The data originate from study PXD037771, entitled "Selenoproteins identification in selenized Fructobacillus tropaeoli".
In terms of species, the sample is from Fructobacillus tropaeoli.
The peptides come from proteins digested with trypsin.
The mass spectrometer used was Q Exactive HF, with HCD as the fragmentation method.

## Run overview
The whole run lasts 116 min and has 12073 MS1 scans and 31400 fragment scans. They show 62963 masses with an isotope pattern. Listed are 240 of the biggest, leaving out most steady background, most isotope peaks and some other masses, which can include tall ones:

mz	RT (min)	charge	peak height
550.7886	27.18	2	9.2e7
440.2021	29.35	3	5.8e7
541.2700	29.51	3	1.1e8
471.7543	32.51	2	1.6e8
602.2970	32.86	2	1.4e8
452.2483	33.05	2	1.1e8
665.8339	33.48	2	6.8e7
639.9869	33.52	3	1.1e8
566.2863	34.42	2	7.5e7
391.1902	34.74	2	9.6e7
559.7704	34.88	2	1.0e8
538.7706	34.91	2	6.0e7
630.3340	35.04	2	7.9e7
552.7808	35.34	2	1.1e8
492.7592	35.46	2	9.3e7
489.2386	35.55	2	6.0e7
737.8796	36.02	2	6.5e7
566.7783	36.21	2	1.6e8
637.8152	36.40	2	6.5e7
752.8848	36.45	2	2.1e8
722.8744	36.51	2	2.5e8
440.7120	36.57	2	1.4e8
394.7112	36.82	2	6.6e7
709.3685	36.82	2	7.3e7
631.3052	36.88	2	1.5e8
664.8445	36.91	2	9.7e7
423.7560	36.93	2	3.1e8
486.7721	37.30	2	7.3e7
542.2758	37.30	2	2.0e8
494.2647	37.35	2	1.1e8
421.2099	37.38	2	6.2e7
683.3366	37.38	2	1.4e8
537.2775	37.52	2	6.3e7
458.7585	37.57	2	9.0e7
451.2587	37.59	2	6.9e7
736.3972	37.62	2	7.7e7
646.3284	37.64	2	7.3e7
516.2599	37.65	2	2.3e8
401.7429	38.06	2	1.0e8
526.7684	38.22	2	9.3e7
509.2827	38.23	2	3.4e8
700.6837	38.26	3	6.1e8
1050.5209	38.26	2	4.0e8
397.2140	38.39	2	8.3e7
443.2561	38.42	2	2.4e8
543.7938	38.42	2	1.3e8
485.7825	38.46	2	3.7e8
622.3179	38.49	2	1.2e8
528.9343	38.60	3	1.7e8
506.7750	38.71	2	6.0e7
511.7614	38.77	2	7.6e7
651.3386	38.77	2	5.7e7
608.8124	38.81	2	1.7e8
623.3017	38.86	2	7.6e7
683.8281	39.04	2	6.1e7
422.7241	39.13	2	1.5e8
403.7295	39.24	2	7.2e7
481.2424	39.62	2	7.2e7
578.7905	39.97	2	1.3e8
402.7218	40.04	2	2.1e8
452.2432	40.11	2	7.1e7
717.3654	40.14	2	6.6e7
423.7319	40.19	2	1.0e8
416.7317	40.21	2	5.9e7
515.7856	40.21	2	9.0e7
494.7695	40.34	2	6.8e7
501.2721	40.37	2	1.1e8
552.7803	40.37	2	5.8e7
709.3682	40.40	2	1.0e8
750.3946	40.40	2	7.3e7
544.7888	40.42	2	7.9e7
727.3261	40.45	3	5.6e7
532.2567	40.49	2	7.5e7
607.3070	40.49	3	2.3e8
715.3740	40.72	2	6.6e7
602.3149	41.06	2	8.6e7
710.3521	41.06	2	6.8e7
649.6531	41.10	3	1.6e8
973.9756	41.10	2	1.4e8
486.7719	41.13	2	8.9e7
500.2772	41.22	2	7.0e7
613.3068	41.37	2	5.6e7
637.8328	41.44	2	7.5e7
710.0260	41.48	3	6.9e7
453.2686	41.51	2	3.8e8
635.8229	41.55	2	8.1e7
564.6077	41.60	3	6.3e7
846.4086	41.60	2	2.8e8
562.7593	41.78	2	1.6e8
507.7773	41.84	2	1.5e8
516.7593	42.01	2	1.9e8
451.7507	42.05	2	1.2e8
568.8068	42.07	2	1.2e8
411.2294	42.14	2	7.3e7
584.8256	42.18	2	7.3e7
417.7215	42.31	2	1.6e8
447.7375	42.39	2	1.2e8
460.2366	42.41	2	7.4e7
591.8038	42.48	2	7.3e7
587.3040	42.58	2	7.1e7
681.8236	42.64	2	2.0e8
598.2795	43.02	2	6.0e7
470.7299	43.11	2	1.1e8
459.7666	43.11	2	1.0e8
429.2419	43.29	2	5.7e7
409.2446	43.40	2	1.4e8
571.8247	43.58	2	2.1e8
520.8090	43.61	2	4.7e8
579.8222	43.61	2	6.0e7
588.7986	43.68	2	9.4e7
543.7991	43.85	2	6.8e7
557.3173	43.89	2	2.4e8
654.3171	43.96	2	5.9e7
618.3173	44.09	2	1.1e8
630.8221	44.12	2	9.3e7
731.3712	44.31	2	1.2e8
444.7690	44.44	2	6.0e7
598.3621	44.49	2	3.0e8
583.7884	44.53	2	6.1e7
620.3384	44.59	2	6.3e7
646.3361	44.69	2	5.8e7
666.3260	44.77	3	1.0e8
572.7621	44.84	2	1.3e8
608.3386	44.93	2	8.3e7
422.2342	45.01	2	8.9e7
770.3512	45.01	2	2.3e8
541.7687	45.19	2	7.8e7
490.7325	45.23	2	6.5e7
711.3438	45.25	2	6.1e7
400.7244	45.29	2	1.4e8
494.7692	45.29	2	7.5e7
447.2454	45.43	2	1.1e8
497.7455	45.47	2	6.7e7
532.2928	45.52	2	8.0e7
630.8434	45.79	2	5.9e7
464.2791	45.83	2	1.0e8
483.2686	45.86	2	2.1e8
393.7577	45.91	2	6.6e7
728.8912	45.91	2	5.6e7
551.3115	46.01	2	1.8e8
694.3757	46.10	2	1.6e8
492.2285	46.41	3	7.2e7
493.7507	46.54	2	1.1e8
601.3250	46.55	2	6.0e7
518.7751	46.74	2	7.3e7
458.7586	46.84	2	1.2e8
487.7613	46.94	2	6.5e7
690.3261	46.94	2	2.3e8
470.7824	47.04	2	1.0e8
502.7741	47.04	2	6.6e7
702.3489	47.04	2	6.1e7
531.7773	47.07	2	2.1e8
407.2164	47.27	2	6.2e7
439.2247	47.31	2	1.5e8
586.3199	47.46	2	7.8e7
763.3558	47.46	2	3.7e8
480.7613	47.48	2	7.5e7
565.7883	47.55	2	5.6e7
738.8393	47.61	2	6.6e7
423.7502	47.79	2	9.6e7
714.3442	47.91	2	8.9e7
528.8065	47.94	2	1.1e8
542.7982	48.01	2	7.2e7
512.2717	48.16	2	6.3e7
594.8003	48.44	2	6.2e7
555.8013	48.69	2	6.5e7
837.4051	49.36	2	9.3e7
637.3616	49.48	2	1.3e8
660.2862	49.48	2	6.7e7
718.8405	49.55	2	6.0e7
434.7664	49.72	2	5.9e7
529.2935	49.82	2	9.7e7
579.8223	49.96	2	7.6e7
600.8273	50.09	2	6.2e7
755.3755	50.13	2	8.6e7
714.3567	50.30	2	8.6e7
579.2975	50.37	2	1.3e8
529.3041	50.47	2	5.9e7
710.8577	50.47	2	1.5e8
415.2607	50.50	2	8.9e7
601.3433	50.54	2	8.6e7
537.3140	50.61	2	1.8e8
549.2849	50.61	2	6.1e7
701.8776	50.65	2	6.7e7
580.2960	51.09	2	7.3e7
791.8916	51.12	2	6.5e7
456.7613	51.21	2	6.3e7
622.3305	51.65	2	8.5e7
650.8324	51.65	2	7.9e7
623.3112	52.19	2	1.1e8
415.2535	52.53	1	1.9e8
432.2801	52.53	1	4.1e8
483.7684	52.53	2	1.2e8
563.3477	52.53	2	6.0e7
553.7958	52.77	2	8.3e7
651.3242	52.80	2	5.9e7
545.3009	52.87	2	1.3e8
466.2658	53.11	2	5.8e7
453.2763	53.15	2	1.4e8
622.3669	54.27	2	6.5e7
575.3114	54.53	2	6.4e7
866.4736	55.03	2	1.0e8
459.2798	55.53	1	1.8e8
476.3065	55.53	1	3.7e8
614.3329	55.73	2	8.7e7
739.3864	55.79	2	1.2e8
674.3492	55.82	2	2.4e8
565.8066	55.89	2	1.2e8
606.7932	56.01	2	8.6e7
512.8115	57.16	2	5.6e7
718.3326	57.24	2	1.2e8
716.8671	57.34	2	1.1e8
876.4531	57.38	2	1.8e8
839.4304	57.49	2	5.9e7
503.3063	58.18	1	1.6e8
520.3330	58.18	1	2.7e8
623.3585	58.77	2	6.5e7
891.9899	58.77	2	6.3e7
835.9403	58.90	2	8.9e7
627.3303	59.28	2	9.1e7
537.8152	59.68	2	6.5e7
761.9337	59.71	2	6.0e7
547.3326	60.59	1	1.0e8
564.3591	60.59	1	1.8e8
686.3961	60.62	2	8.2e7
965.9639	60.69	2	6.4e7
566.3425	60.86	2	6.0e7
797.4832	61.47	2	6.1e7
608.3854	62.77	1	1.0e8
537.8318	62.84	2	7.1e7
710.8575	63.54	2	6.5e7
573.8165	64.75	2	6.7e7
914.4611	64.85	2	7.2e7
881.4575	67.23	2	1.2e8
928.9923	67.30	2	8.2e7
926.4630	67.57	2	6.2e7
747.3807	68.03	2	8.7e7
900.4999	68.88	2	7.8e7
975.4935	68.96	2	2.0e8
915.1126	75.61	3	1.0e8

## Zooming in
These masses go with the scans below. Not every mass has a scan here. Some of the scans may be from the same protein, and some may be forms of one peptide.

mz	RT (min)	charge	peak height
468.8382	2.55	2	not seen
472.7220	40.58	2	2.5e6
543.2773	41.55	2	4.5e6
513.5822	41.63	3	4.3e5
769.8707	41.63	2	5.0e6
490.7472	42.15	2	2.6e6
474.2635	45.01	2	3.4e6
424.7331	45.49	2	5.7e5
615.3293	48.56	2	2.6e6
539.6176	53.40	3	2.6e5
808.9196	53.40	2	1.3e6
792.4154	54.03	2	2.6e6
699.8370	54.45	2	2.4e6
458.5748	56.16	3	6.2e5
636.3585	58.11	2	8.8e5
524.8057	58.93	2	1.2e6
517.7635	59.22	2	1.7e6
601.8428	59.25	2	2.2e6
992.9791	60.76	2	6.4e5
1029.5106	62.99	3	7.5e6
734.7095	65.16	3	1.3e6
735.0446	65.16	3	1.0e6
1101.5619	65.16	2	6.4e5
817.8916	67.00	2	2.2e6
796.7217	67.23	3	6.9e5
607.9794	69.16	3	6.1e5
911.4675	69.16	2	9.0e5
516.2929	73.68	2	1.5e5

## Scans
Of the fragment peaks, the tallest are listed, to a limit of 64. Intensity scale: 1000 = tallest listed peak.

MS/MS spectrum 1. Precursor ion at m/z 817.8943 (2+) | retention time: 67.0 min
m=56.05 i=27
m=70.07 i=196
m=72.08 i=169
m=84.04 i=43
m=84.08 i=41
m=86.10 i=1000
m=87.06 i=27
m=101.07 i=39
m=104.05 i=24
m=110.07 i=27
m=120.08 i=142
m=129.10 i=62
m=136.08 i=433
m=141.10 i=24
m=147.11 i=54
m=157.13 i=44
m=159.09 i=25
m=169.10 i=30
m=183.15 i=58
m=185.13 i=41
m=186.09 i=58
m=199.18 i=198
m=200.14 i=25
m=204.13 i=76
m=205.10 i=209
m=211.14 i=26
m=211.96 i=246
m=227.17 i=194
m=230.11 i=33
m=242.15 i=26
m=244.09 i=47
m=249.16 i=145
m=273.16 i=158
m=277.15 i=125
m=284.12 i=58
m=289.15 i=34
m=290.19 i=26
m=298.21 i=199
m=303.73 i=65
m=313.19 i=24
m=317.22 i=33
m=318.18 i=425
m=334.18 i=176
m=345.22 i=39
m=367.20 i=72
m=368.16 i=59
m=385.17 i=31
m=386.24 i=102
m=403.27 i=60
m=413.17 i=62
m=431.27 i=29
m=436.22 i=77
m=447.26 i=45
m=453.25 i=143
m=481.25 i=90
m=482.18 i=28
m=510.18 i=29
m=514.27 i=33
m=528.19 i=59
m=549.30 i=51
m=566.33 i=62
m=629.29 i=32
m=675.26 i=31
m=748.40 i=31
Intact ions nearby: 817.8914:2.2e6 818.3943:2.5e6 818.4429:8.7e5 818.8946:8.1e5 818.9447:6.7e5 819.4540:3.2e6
Labelled peaks:
mz,ion
70.07,P immonium
84.04,E-H2O immonium
84.08,K-NH3 immonium
86.10,L/I immonium
120.08,F immonium
129.10,y1-H2O
136.08,Y immonium
141.10,int PA-CO
147.11,y1
169.10,int PA
183.15,int LP-CO
204.13,y2
205.10,b2
211.14,int LP
249.16,int LY-CO
277.15,int LY
284.12,int PAD
290.19,a3
318.18,b3
334.18,int GLY
367.20,y3
368.16,int FYG
413.17,int PADE
447.26,int GLYL
453.25,a4
481.25,b4
514.27,y4
528.19,int PADED
629.29,y5
675.26,int PADEDF
Assignment: FGLYLPADEDFYGK
Probability correct: 99%
Alternative assignments: none close

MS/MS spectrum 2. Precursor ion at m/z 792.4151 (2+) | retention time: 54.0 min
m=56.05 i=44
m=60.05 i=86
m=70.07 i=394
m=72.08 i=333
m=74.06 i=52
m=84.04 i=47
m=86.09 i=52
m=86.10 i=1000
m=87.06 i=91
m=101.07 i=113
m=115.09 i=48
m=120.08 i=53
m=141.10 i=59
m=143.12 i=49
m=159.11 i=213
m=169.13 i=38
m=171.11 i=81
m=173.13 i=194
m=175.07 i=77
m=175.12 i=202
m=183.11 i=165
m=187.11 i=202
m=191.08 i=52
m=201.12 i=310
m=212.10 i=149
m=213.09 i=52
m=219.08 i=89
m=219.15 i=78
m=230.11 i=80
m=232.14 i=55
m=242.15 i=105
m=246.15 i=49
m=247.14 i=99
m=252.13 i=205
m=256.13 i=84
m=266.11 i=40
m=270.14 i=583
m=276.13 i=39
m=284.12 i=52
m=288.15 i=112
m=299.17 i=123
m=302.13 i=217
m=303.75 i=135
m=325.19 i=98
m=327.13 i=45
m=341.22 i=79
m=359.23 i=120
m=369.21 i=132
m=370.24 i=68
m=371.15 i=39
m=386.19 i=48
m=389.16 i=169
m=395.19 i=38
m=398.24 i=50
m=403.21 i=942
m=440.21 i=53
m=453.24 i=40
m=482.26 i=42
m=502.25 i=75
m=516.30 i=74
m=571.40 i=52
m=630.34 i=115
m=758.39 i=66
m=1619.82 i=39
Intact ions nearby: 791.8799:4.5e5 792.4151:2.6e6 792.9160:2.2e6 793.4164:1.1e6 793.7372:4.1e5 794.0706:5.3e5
Labelled peaks:
mz,ion
60.05,S immonium
70.07,P immonium
72.08,V immonium
84.04,Q-NH3 immonium
86.10,L/I immonium
87.06,N immonium
101.07,Q immonium
159.11,int SV-CO
173.13,a2
175.07,int SS
175.12,y1
183.11,b2-H2O
187.11,int SV
201.12,b2
212.10,int PN
213.09,int DP
242.15,int LQ
270.14,b3-H2O
284.12,int SVD-H2O
288.15,b3
302.13,int SVD
325.19,int PNL
327.13,int DPN
369.21,b4-H2O
386.19,y3-NH3
389.16,int SSVD
403.21,y3
440.21,int DPNL
453.24,int PNLQ
502.25,b5
516.30,y4
630.34,y5
758.39,y6
Assignment: LSSVDPNLQNIPMR
Probability correct: 99%
Alternative assignments: none close

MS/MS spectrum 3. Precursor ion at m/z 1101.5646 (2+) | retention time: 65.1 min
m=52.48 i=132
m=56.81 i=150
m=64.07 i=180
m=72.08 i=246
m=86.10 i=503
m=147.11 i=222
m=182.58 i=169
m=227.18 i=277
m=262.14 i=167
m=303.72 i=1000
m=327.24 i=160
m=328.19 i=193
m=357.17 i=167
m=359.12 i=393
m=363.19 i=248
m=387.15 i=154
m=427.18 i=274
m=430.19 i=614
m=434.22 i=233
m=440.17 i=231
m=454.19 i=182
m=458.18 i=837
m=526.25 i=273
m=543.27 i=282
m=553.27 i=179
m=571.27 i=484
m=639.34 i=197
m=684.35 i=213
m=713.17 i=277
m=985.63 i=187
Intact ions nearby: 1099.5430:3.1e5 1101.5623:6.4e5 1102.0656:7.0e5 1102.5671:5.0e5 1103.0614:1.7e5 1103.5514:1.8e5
Labelled peaks:
mz,ion
72.08,V immonium
86.10,L/I immonium
147.11,y1
227.18,int II
262.14,y2
328.19,int DVI
357.17,int QDL
359.12,b4
363.19,y3
430.19,a5
434.22,y4
458.18,b5
553.27,b6-H2O
571.27,b6
684.35,b7
Assignment: AGDDVIIITGDQDLTQLATDK
Probability correct: 90%
Alternative assignments: none close

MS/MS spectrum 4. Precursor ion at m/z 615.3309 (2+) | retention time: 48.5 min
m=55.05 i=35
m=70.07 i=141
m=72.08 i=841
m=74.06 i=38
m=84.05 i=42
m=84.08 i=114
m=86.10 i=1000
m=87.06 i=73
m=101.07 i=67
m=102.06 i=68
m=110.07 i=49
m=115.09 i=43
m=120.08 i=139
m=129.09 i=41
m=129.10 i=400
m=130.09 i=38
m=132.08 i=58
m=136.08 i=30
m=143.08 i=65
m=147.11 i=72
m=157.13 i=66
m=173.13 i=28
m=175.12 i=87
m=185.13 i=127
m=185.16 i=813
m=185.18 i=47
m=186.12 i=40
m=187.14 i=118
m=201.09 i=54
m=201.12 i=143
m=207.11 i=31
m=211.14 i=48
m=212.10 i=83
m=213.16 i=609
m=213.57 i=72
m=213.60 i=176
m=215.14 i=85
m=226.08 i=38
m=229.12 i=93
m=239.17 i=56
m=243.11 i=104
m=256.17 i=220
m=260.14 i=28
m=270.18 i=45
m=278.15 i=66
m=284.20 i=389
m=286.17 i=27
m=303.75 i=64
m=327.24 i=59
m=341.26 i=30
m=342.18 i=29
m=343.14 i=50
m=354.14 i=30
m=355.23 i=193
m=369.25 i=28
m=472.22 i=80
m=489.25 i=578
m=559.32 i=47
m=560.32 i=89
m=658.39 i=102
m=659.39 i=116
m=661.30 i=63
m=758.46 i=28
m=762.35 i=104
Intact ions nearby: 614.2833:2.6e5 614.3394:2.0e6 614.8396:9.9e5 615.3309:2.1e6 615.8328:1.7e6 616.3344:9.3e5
Labelled peaks:
mz,ion
70.07,P immonium
72.08,V immonium
74.06,T immonium
84.08,K-NH3 immonium
86.10,L/I immonium
87.06,N immonium
115.09,int AA-CO
129.10,y1-H2O
130.09,y1-NH3
143.08,int AA
147.11,y1
157.13,int LA-CO
185.13,int LA
185.16,a2
187.14,int IT-CO
212.10,int PN
213.16,b2
215.14,int IT
256.17,int LAA
260.14,y2-H2O
278.15,y2
284.20,b3
286.17,int AIT
327.24,a4
343.14,int PNM
355.23,b4
369.25,int LAAI
472.22,y4-NH3
489.25,y4
661.30,y6
762.35,y7
Assignment: VLAAITGDPNMK
Probability correct: 99%
Alternative assignments: none close

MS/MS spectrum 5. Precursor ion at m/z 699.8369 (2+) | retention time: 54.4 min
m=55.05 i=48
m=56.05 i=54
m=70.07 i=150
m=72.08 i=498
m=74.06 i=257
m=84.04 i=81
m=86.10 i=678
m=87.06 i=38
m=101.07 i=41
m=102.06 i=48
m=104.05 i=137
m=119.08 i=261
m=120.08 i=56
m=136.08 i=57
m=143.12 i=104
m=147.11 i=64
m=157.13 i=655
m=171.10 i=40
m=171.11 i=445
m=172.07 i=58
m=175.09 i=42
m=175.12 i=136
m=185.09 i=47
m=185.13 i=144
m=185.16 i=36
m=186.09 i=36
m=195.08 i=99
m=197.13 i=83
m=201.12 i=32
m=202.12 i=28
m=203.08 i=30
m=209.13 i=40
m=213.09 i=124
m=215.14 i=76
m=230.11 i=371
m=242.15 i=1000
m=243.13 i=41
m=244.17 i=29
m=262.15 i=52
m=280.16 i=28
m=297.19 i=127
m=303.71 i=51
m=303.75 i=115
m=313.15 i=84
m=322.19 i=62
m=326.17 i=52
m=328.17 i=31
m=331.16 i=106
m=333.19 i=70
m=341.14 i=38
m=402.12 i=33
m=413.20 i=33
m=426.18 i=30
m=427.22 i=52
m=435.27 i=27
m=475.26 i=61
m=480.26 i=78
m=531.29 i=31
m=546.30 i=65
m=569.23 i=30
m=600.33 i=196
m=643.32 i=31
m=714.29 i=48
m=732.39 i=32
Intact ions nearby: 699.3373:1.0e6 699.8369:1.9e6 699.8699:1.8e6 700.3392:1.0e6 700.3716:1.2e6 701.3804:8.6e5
Labelled peaks:
mz,ion
86.10,L/I immonium
87.06,N immonium
120.08,F immonium
136.08,Y immonium
157.13,a2
175.12,y1
185.13,b2
242.15,b3
262.15,y2
333.19,y3
402.12,int GNDD
480.26,y4
643.32,y5
Assignment: AIGNDDLGYFASR
Probability correct: 75%
Alternative assignments: none close

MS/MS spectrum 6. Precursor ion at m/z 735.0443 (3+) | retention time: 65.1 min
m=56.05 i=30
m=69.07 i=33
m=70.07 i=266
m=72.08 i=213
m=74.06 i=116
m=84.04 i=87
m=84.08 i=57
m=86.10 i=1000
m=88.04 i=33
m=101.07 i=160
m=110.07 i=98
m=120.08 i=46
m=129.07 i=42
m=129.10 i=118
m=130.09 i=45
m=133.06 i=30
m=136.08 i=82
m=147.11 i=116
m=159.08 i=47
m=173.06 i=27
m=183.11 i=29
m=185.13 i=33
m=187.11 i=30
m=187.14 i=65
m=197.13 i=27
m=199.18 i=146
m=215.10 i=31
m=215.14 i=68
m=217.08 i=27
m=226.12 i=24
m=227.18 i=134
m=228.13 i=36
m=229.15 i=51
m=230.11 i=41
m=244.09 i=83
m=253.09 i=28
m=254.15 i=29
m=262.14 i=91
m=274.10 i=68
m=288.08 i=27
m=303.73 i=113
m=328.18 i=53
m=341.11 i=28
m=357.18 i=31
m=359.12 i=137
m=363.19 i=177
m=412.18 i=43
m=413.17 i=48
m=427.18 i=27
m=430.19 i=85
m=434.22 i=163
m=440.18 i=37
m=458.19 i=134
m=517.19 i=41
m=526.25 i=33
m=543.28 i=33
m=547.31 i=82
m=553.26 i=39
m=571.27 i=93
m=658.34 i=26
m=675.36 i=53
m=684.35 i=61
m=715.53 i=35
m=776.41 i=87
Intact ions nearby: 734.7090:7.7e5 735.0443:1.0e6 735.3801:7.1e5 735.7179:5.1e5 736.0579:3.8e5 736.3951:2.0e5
Labelled peaks:
mz,ion
72.08,V immonium
74.06,y1++
84.04,Q-NH3 immonium
84.08,K-NH3 immonium
86.10,L/I immonium
88.04,D immonium
101.07,a2
129.07,b2
129.10,y1-H2O
130.09,y1-NH3
147.11,y1
159.08,int TG
173.06,int GD
185.13,int LA
187.11,int DV-CO
187.14,int IT-CO
197.13,int IT-H2O
199.18,int II-CO
215.10,int DV
215.14,int IT
217.08,int TD
227.18,int II
230.11,int TQ
244.09,b3
262.14,y2
274.10,int TGD
288.08,int GDD
328.18,int DVI
341.11,b4-H2O
357.18,int QDL
359.12,b4
363.19,y3
430.19,a5
434.22,y4
440.18,b5-H2O
458.19,b5
543.28,a6
547.31,y5
553.26,b6-H2O
571.27,b6
658.34,y6-NH3
675.36,y6
684.35,b7
776.41,y7
Assignment: AGDDVIIITGDQDLTQLATDK via the M+1 peak
Probability correct: 99%
Alternative assignments: none close

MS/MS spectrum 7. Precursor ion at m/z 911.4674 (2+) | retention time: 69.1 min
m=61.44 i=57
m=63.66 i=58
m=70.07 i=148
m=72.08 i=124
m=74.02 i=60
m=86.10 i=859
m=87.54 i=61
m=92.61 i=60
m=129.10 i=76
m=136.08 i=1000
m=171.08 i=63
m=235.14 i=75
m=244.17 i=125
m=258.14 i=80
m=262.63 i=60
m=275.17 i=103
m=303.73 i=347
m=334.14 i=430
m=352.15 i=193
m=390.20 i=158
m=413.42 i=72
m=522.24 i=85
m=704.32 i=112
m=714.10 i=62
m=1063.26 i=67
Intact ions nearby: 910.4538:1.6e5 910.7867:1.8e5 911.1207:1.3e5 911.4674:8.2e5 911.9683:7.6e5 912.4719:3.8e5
Labelled peaks:
mz,ion
72.08,V immonium
86.10,L/I immonium
129.10,y1-H2O
136.08,Y immonium
171.08,b2-H2O
258.14,y2-NH3
275.17,y2
334.14,b3-H2O
352.15,b3
390.20,y3
704.32,y6
Assignment: STYVDGLLAVVDQADQK
Probability correct: 90%
Alternative assignments: none close

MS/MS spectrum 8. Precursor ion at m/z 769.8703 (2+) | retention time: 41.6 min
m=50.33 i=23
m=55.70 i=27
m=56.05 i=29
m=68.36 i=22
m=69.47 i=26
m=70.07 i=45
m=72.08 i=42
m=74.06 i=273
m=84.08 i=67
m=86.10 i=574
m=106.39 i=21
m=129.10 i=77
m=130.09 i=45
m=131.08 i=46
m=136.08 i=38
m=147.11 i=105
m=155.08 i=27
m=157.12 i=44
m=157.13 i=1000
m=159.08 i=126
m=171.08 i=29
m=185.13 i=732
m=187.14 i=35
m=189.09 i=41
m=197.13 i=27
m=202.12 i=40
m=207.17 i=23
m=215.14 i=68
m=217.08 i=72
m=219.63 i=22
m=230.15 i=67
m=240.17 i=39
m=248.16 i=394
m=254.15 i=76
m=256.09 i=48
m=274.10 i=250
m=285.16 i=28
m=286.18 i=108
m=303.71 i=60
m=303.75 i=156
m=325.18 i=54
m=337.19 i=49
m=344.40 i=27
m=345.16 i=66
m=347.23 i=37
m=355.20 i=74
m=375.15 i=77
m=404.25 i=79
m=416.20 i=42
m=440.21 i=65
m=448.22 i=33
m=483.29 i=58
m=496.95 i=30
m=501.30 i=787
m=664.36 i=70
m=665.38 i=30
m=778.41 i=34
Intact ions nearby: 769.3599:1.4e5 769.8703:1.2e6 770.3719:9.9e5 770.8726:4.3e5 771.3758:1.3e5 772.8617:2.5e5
Labelled peaks:
mz,ion
70.07,P immonium
72.08,V immonium
74.06,T immonium
84.08,K-NH3 immonium
86.10,L/I immonium
129.10,y1-H2O
130.09,y1-NH3
131.08,int TG-CO
136.08,Y immonium
147.11,y1
155.08,int PG
157.13,a2
159.08,int TG
171.08,int TS-H2O
185.13,b2
187.14,int LT-CO
189.09,int TS
197.13,int LT-H2O
215.14,int LT
217.08,int DT
230.15,y2-H2O
248.16,y2
254.15,int PGV
256.09,int TGD-H2O
274.10,int TGD
286.18,b3
347.23,y3
355.20,int PGVT
375.15,int TGDT
404.25,y4
440.21,b5-H2O
483.29,y5-H2O
501.30,y5
664.36,y6
778.41,y7
Assignment: ALTGDTSDNYPGVTK
Probability correct: 99%
Alternative assignments: none close

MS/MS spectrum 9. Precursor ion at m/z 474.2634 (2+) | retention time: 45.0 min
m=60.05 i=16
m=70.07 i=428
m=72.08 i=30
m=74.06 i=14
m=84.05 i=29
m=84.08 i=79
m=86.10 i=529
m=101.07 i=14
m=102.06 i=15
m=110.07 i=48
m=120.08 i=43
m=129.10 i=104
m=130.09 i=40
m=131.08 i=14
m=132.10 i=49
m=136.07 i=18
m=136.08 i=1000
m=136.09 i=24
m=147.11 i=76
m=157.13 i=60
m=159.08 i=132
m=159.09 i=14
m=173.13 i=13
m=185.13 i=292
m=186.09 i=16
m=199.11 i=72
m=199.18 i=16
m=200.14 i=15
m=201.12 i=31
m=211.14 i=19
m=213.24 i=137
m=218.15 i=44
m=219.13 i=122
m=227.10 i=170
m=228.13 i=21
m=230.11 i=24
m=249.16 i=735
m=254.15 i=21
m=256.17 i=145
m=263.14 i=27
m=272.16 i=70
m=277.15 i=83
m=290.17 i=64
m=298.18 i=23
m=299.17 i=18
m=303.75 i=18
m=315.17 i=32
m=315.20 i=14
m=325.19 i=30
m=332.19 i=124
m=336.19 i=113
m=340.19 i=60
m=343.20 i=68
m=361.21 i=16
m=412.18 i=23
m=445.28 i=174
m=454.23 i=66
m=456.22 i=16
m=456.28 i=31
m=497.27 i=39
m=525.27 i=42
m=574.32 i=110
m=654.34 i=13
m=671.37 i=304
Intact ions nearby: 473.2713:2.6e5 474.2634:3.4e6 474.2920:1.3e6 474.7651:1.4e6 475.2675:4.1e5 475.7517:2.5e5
Labelled peaks:
mz,ion
70.07,P immonium
84.05,E-H2O immonium
84.08,K-NH3 immonium
86.10,L/I immonium
102.06,E immonium
129.10,y1-H2O
130.09,y1-NH3
136.08,Y immonium
147.11,y1
186.09,int NA
199.11,int PE-CO
200.14,y2-H2O
201.12,y2-NH3
211.14,int LP
218.15,y2
227.10,int PE
228.13,int IN
249.16,a2
277.15,b2
299.17,int INA
315.17,y3-NH3
332.19,y3
336.19,y6++
340.19,int LPE
445.28,y4
454.23,int PEIN
525.27,int PEINA
574.32,y5
654.34,y6-NH3
671.37,y6
Assignment: YLPEINAK
Probability correct: 99%
Alternative assignments: none close

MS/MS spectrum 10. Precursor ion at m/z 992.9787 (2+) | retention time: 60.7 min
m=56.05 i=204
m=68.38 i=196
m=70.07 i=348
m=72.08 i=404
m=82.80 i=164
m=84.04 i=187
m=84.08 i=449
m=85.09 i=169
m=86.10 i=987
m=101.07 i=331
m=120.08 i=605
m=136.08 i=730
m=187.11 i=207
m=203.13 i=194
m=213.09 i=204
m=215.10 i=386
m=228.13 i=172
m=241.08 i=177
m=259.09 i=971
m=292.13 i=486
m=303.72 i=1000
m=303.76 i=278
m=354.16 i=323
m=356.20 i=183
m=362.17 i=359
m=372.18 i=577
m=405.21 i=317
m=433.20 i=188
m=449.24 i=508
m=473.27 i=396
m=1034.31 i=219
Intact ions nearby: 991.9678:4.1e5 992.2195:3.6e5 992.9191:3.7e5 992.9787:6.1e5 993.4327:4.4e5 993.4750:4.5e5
Labelled peaks:
mz,ion
84.04,E-H2O immonium
84.08,K-NH3 immonium
86.10,L/I immonium
101.07,Q immonium
120.08,F immonium
136.08,Y immonium
228.13,int NI
241.08,b2-H2O
259.09,b2
292.13,int YQ
354.16,b3-H2O
372.18,b3
405.21,int IYQ
449.24,y4
Assignment: EEIYQIAGEEFNINSTK
Probability correct: 60%
Alternative assignments: none close

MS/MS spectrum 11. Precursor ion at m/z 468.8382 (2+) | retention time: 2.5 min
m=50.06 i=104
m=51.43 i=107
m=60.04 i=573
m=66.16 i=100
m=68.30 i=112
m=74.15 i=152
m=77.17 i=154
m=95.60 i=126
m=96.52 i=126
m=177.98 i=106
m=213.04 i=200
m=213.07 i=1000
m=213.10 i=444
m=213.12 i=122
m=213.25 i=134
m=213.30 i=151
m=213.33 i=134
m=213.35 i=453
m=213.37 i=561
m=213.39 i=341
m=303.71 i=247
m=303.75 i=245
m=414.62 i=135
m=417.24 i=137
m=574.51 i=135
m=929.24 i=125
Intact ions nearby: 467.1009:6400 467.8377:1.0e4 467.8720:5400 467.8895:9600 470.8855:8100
Labelled peaks: none
Assignment: no reliable match

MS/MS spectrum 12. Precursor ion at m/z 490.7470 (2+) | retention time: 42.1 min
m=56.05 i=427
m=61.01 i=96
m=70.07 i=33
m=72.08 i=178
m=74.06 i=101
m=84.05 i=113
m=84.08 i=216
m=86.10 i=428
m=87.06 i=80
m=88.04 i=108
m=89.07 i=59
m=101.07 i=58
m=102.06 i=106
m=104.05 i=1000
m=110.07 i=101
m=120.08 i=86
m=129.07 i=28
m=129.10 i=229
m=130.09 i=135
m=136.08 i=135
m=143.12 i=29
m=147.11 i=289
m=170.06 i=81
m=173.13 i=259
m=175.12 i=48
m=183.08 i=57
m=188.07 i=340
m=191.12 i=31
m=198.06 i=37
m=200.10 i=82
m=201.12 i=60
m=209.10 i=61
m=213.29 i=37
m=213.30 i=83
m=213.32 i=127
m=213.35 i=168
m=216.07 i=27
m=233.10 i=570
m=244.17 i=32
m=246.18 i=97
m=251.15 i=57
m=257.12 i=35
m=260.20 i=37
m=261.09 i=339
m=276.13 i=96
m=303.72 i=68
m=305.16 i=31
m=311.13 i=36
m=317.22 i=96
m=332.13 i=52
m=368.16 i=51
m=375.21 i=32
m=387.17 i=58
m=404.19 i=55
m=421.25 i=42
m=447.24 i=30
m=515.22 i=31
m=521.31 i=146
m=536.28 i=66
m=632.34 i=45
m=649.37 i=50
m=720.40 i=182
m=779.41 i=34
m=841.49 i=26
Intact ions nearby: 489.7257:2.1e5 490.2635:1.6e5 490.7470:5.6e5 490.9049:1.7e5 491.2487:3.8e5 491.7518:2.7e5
Labelled peaks:
mz,ion
72.08,V immonium
84.05,E-H2O immonium
84.08,K-NH3 immonium
101.07,Q immonium
102.06,E immonium
104.05,M immonium
120.08,F immonium
129.10,y1-H2O
130.09,y1-NH3
147.11,y1
200.10,int AQ
233.10,a2
246.18,y2
257.12,int AQG
261.09,b2
276.13,int GFA
317.22,y3
332.13,b3
375.21,int GFAV
404.19,int AQGF
521.31,y5
632.34,y6-NH3
649.37,y6
720.40,y7
Assignment: MEAQGFAVK
Probability correct: 99%
Alternative assignments: none close

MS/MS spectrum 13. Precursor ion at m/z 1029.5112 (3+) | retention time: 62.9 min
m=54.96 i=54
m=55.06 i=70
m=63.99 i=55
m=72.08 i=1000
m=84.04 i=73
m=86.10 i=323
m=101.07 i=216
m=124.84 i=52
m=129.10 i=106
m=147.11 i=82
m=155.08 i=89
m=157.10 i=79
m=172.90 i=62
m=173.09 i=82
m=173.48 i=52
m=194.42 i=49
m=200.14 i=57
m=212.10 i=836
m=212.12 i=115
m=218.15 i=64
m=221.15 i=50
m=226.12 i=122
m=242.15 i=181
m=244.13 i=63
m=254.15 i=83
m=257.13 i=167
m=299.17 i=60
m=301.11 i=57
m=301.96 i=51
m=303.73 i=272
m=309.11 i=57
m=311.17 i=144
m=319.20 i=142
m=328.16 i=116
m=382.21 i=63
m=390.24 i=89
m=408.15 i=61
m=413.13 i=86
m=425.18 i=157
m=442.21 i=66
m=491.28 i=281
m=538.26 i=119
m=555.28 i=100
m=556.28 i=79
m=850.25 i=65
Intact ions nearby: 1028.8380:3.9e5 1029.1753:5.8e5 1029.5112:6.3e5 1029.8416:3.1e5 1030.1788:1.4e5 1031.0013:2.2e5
Labelled peaks: none
Assignment: not identified

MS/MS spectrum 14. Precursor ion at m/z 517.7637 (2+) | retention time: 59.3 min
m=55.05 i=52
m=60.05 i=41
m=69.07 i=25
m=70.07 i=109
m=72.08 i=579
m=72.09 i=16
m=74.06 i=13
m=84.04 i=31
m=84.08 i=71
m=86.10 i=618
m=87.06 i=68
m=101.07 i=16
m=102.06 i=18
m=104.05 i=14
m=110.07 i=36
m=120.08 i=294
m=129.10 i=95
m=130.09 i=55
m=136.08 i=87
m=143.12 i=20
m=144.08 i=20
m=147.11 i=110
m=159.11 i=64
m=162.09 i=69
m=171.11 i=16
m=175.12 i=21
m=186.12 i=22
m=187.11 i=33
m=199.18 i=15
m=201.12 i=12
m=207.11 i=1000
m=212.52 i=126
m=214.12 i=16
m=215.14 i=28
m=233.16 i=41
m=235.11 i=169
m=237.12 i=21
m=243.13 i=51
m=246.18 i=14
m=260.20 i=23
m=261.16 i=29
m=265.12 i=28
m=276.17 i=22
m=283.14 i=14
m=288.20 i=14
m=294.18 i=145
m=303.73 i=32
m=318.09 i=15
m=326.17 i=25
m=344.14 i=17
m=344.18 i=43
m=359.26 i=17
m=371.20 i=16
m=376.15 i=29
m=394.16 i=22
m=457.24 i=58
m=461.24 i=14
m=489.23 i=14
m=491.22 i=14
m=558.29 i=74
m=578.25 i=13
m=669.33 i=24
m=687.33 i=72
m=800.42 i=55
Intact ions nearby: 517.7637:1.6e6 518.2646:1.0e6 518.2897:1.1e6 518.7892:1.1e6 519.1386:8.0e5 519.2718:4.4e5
Labelled peaks:
mz,ion
60.05,a1
74.06,T immonium
84.04,E-H2O immonium
84.08,K-NH3 immonium
86.10,L/I immonium
102.06,E immonium
120.08,F immonium
129.10,y1-H2O
130.09,y1-NH3
136.08,Y immonium
147.11,y1
207.11,a2
215.14,int IE-CO
233.16,int FI-CO
235.11,b2
237.12,int TY-CO
243.13,int IE
261.16,int FI
265.12,int TY
276.17,y2-H2O
294.18,y2
326.17,int IET-H2O
344.18,int IET
376.15,int ETY-H2O
394.16,int ETY
457.24,y3
558.29,y4
669.33,y5-H2O
687.33,y5
800.42,y6
Assignment: SFIETYFK
Probability correct: 99%
Alternative assignments: none close

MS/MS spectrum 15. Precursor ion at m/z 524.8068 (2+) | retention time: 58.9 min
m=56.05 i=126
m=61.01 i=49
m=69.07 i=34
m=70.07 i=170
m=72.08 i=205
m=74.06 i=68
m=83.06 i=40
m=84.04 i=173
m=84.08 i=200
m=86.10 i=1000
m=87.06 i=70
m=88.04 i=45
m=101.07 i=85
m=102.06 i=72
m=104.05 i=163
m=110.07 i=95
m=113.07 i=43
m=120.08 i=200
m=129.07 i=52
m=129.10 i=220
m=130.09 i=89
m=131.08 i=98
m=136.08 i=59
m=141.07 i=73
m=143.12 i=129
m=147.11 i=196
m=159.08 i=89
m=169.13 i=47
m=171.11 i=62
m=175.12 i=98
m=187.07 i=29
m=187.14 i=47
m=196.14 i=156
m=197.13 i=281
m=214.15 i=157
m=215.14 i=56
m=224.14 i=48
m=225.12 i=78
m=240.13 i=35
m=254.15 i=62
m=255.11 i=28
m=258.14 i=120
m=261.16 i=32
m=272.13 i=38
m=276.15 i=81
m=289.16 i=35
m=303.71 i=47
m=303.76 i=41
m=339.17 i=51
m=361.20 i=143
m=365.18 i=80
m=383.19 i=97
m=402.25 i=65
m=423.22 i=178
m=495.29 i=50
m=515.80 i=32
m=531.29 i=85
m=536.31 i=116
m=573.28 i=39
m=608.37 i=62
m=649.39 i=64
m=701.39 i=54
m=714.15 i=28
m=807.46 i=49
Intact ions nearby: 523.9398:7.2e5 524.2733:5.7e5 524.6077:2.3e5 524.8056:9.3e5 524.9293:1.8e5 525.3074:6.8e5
Labelled peaks:
mz,ion
74.06,T immonium
84.04,E-H2O immonium
84.08,K-NH3 immonium
86.10,L/I immonium
101.07,a1
102.06,E immonium
120.08,F immonium
129.10,y1-H2O
130.09,y1-NH3
131.08,int GT-CO
141.07,int GT-H2O
143.12,int LG-CO
147.11,y1
159.08,int GT
171.11,int LG
187.14,int TL-CO
197.13,int TL-H2O
214.15,a2
215.14,int TL
224.14,b2-H2O
225.12,b2-NH3
258.14,y2-H2O
261.16,int LF
276.15,y2
383.19,b4-NH3
423.22,y3
495.29,b5-H2O
515.80,parent-H2O++
536.31,y4
608.37,b6-H2O
649.39,y5
807.46,y7
Assignment: QLGTLLFEK
Probability correct: 99%
Alternative assignments: none close

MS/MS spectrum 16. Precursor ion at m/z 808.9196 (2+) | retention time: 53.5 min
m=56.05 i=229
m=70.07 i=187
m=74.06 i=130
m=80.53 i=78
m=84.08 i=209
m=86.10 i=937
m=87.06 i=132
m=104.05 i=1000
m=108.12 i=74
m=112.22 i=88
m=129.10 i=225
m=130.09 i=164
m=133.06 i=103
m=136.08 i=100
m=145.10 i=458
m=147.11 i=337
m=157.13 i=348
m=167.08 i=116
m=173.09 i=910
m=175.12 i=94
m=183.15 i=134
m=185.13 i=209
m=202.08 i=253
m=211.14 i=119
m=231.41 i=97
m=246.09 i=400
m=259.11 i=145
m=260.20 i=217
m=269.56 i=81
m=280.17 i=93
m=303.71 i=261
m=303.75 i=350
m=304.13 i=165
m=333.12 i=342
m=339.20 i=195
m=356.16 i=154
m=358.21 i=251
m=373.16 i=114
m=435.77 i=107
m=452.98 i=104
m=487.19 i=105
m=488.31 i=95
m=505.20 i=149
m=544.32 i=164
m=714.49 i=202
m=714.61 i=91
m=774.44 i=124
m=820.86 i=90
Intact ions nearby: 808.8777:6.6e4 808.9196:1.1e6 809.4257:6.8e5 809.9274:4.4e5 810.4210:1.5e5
Labelled peaks:
mz,ion
70.07,P immonium
74.06,a1
84.08,K-NH3 immonium
86.10,L/I immonium
87.06,N immonium
104.05,M immonium
129.10,y1-H2O
130.09,y1-NH3
145.10,a2
147.11,y1
173.09,b2
183.15,int PI-CO
202.08,int NS
211.14,int PI
246.09,int MN
260.20,y2
304.13,b3
333.12,int MNS
339.20,int PIQ
488.31,y4
505.20,b5
774.44,y8
Assignment: TAMNSPIQGSAADIIK
Probability correct: 90%
Alternative assignments: none close

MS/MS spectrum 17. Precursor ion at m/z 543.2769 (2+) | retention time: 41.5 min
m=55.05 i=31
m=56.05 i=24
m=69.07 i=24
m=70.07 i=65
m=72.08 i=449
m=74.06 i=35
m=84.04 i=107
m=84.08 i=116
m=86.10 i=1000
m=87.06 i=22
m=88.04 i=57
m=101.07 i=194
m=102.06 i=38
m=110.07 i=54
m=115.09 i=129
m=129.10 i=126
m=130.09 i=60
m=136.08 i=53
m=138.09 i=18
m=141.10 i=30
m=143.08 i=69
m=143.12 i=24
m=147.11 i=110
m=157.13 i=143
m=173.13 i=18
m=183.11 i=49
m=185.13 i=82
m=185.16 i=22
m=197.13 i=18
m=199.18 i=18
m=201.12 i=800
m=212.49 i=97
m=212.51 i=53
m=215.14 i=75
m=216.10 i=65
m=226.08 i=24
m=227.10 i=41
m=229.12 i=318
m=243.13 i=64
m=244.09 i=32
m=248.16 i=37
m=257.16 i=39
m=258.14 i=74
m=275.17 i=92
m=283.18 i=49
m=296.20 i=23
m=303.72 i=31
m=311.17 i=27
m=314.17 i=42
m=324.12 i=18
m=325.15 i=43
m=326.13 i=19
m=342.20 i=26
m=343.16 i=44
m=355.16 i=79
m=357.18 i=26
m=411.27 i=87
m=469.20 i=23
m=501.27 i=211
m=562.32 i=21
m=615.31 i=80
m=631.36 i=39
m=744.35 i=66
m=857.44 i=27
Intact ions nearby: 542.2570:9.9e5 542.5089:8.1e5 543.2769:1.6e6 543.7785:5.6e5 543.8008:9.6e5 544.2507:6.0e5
Labelled peaks:
mz,ion
70.07,P immonium
84.04,E-H2O immonium
84.08,K-NH3 immonium
86.10,L/I immonium
87.06,N immonium
88.04,a1
101.07,Q immonium
102.06,E immonium
129.10,y1-H2O
130.09,y1-NH3
147.11,y1
201.12,a2
215.14,int IE-CO
216.10,int EN-CO
226.08,int EN-H2O
227.10,int PE
229.12,b2
243.13,int IE
244.09,int EN
257.16,y2-H2O
258.14,y2-NH3
275.17,y2
342.20,b3
355.16,int PEQ
357.18,int IEN
469.20,int NPEQ
501.27,y4
615.31,y5
744.35,y6
857.44,y7
Assignment: DLIENPEQK
Probability correct: 99%
Alternative assignments: none close

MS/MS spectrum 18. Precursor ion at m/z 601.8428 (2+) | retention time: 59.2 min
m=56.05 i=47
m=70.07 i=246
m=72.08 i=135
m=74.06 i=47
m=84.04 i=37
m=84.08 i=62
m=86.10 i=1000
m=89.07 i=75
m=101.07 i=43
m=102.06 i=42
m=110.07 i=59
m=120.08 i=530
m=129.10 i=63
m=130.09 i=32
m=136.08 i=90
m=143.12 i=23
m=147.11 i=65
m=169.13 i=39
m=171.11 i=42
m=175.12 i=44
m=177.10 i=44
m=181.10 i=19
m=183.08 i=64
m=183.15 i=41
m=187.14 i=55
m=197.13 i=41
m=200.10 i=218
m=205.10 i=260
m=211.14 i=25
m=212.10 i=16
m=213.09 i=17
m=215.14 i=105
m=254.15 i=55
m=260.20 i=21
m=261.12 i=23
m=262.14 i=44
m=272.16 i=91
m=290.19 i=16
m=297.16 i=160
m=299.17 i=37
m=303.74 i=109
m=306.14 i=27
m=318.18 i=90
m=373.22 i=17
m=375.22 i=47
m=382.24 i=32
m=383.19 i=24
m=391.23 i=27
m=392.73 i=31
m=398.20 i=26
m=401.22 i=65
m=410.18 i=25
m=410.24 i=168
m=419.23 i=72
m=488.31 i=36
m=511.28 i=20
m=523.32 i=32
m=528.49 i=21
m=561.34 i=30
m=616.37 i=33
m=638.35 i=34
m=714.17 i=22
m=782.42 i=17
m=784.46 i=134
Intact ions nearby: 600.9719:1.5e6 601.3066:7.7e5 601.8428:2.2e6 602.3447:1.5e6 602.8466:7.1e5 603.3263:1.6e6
Labelled peaks:
mz,ion
70.07,P immonium
74.06,T immonium
84.04,Q-NH3 immonium
84.08,K-NH3 immonium
86.10,L/I immonium
101.07,Q immonium
120.08,F immonium
129.10,y1-H2O
130.09,y1-NH3
143.12,int GL-CO
147.11,y1
171.11,int GL
177.10,a2
187.14,int LT-CO
197.13,int LT-H2O
200.10,int AQ
205.10,b2
215.14,int LT
254.15,int GLT-H2O
262.14,y2
272.16,int GLT
290.19,a3
297.16,int PAQ
318.18,b3
375.22,y3
391.23,a4
392.73,y7++
398.20,int TPAQ
401.22,b4-H2O
410.24,int PAQI
419.23,b4
488.31,y4
523.32,int PAQII
616.37,y5
638.35,int PAQIID
784.46,y7
Assignment: FGLTPAQIIDK
Probability correct: 99%
Alternative assignments: none close

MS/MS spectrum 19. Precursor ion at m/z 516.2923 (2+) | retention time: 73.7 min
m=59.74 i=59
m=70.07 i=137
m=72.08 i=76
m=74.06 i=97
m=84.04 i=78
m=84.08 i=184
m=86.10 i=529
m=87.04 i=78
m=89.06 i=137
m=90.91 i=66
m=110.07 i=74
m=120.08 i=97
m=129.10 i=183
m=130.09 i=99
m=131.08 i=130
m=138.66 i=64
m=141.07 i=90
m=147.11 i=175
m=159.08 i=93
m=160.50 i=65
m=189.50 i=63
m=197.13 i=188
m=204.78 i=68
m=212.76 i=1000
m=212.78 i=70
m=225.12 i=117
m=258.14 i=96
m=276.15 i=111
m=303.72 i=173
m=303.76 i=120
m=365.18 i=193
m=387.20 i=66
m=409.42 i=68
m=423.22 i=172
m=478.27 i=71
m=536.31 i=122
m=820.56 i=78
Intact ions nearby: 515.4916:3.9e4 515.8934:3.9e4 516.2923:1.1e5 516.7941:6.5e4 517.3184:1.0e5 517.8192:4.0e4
Compared with scan 15, the neutral mass is about 17.03 Da lighter. Shared peaks include that scan's y1, y2, y3 and y4.
Labelled peaks:
mz,ion
74.06,T immonium
84.04,a1
84.08,K-NH3 immonium
86.10,L/I immonium
120.08,F immonium
129.10,y1-H2O
130.09,y1-NH3
147.11,y1
197.13,a2
225.12,b2
258.14,y2-H2O
276.15,y2
365.18,b4-H2O
423.22,y3
478.27,b5-H2O
536.31,y4
Assignment: [-17.0265]-QLGTLLFEK
Probability correct: 99%
Alternative assignments: none close

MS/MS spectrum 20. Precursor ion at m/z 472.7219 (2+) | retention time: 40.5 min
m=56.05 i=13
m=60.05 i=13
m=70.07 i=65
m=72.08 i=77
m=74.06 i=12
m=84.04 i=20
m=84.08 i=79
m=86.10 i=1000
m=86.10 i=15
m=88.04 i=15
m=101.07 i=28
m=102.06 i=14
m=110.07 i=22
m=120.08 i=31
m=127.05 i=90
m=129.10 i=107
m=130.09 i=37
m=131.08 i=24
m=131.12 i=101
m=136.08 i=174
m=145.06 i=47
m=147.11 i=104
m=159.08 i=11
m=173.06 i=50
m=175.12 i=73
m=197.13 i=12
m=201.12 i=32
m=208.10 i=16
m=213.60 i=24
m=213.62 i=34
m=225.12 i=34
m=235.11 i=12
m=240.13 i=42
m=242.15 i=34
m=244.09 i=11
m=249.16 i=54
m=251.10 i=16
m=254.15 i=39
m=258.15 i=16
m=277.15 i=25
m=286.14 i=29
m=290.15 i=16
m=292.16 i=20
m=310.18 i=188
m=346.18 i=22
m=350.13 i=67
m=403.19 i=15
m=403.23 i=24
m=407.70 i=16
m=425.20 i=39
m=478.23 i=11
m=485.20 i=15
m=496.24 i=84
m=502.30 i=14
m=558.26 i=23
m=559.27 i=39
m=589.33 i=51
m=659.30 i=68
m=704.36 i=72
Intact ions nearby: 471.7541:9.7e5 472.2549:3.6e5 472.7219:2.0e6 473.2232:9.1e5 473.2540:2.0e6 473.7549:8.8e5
Labelled peaks:
mz,ion
84.08,K-NH3 immonium
86.10,L/I immonium
88.04,D immonium
129.10,y1-H2O
130.09,y1-NH3
136.08,Y immonium
145.06,a2
147.11,y1
173.06,b2
235.11,int YA
249.16,int LY-CO
258.15,a3
277.15,int LY
286.14,b3
292.16,y2-H2O
310.18,y2
350.13,int YAD
425.20,y3
478.23,y4-H2O
496.24,y4
659.30,y5
Assignment: GDLYADYK
Probability correct: 99%
Alternative assignments: none close
Likely also present: LQDSVLDR, charge 2, m/z 473.25; its peaks: y1 175.12, b2 242.15, y2 290.15, y3 403.23, y4 502.30, y5 589.33, y6 704.36

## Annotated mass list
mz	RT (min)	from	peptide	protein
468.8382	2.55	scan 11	no label	-
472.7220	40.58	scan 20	GDLYADYK	polA
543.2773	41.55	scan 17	DLIENPEQK	polA
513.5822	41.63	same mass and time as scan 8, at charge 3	ALTGDTSDNYPGVTK	polA
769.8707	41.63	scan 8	ALTGDTSDNYPGVTK	polA
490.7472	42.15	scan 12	MEAQGFAVK	polA
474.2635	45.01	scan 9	YLPEINAK	polA
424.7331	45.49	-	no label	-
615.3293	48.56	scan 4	VLAAITGDPNMK	polA
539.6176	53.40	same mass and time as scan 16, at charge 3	TAMNSPIQGSAADIIK	polA
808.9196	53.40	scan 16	TAMNSPIQGSAADIIK	polA
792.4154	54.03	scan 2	LSSVDPNLQNIPMR	polA
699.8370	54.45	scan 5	AIGNDDLGYFASR (uncertain)	polA, if the peptide is right
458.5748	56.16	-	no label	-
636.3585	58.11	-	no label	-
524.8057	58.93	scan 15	QLGTLLFEK	polA
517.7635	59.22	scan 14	SFIETYFK	polA
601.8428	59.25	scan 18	FGLTPAQIIDK	polA
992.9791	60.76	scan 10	EEIYQIAGEEFNINSTK (uncertain)	polA, if the peptide is right
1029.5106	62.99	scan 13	no label	-
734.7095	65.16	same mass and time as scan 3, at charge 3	AGDDVIIITGDQDLTQLATDK	polA
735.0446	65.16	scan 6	AGDDVIIITGDQDLTQLATDK via the M+1 peak	polA
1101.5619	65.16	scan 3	AGDDVIIITGDQDLTQLATDK	polA
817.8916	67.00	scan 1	FGLYLPADEDFYGK	polA
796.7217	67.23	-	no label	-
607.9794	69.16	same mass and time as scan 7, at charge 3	STYVDGLLAVVDQADQK	polA
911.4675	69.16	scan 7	STYVDGLLAVVDQADQK	polA
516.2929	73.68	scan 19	[-17.0265]-QLGTLLFEK	polA

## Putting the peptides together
- Scans 1, 2, 3, 4, 6, 7, 8, 9, 12, 14, 15, 16, 17, 18, 19 and 20: 14 peptides of DNA polymerase I (polA, A0ABM9MRW5). These scans cover residues 73-80, 130-150, 175-185, 187-201, 378-386, 436-449, 507-515, 552-560, 604-620, 635-648, 680-691, 754-761, 792-799 and 810-825 of its 896 residues. Scans 5 and 10 may belong here too.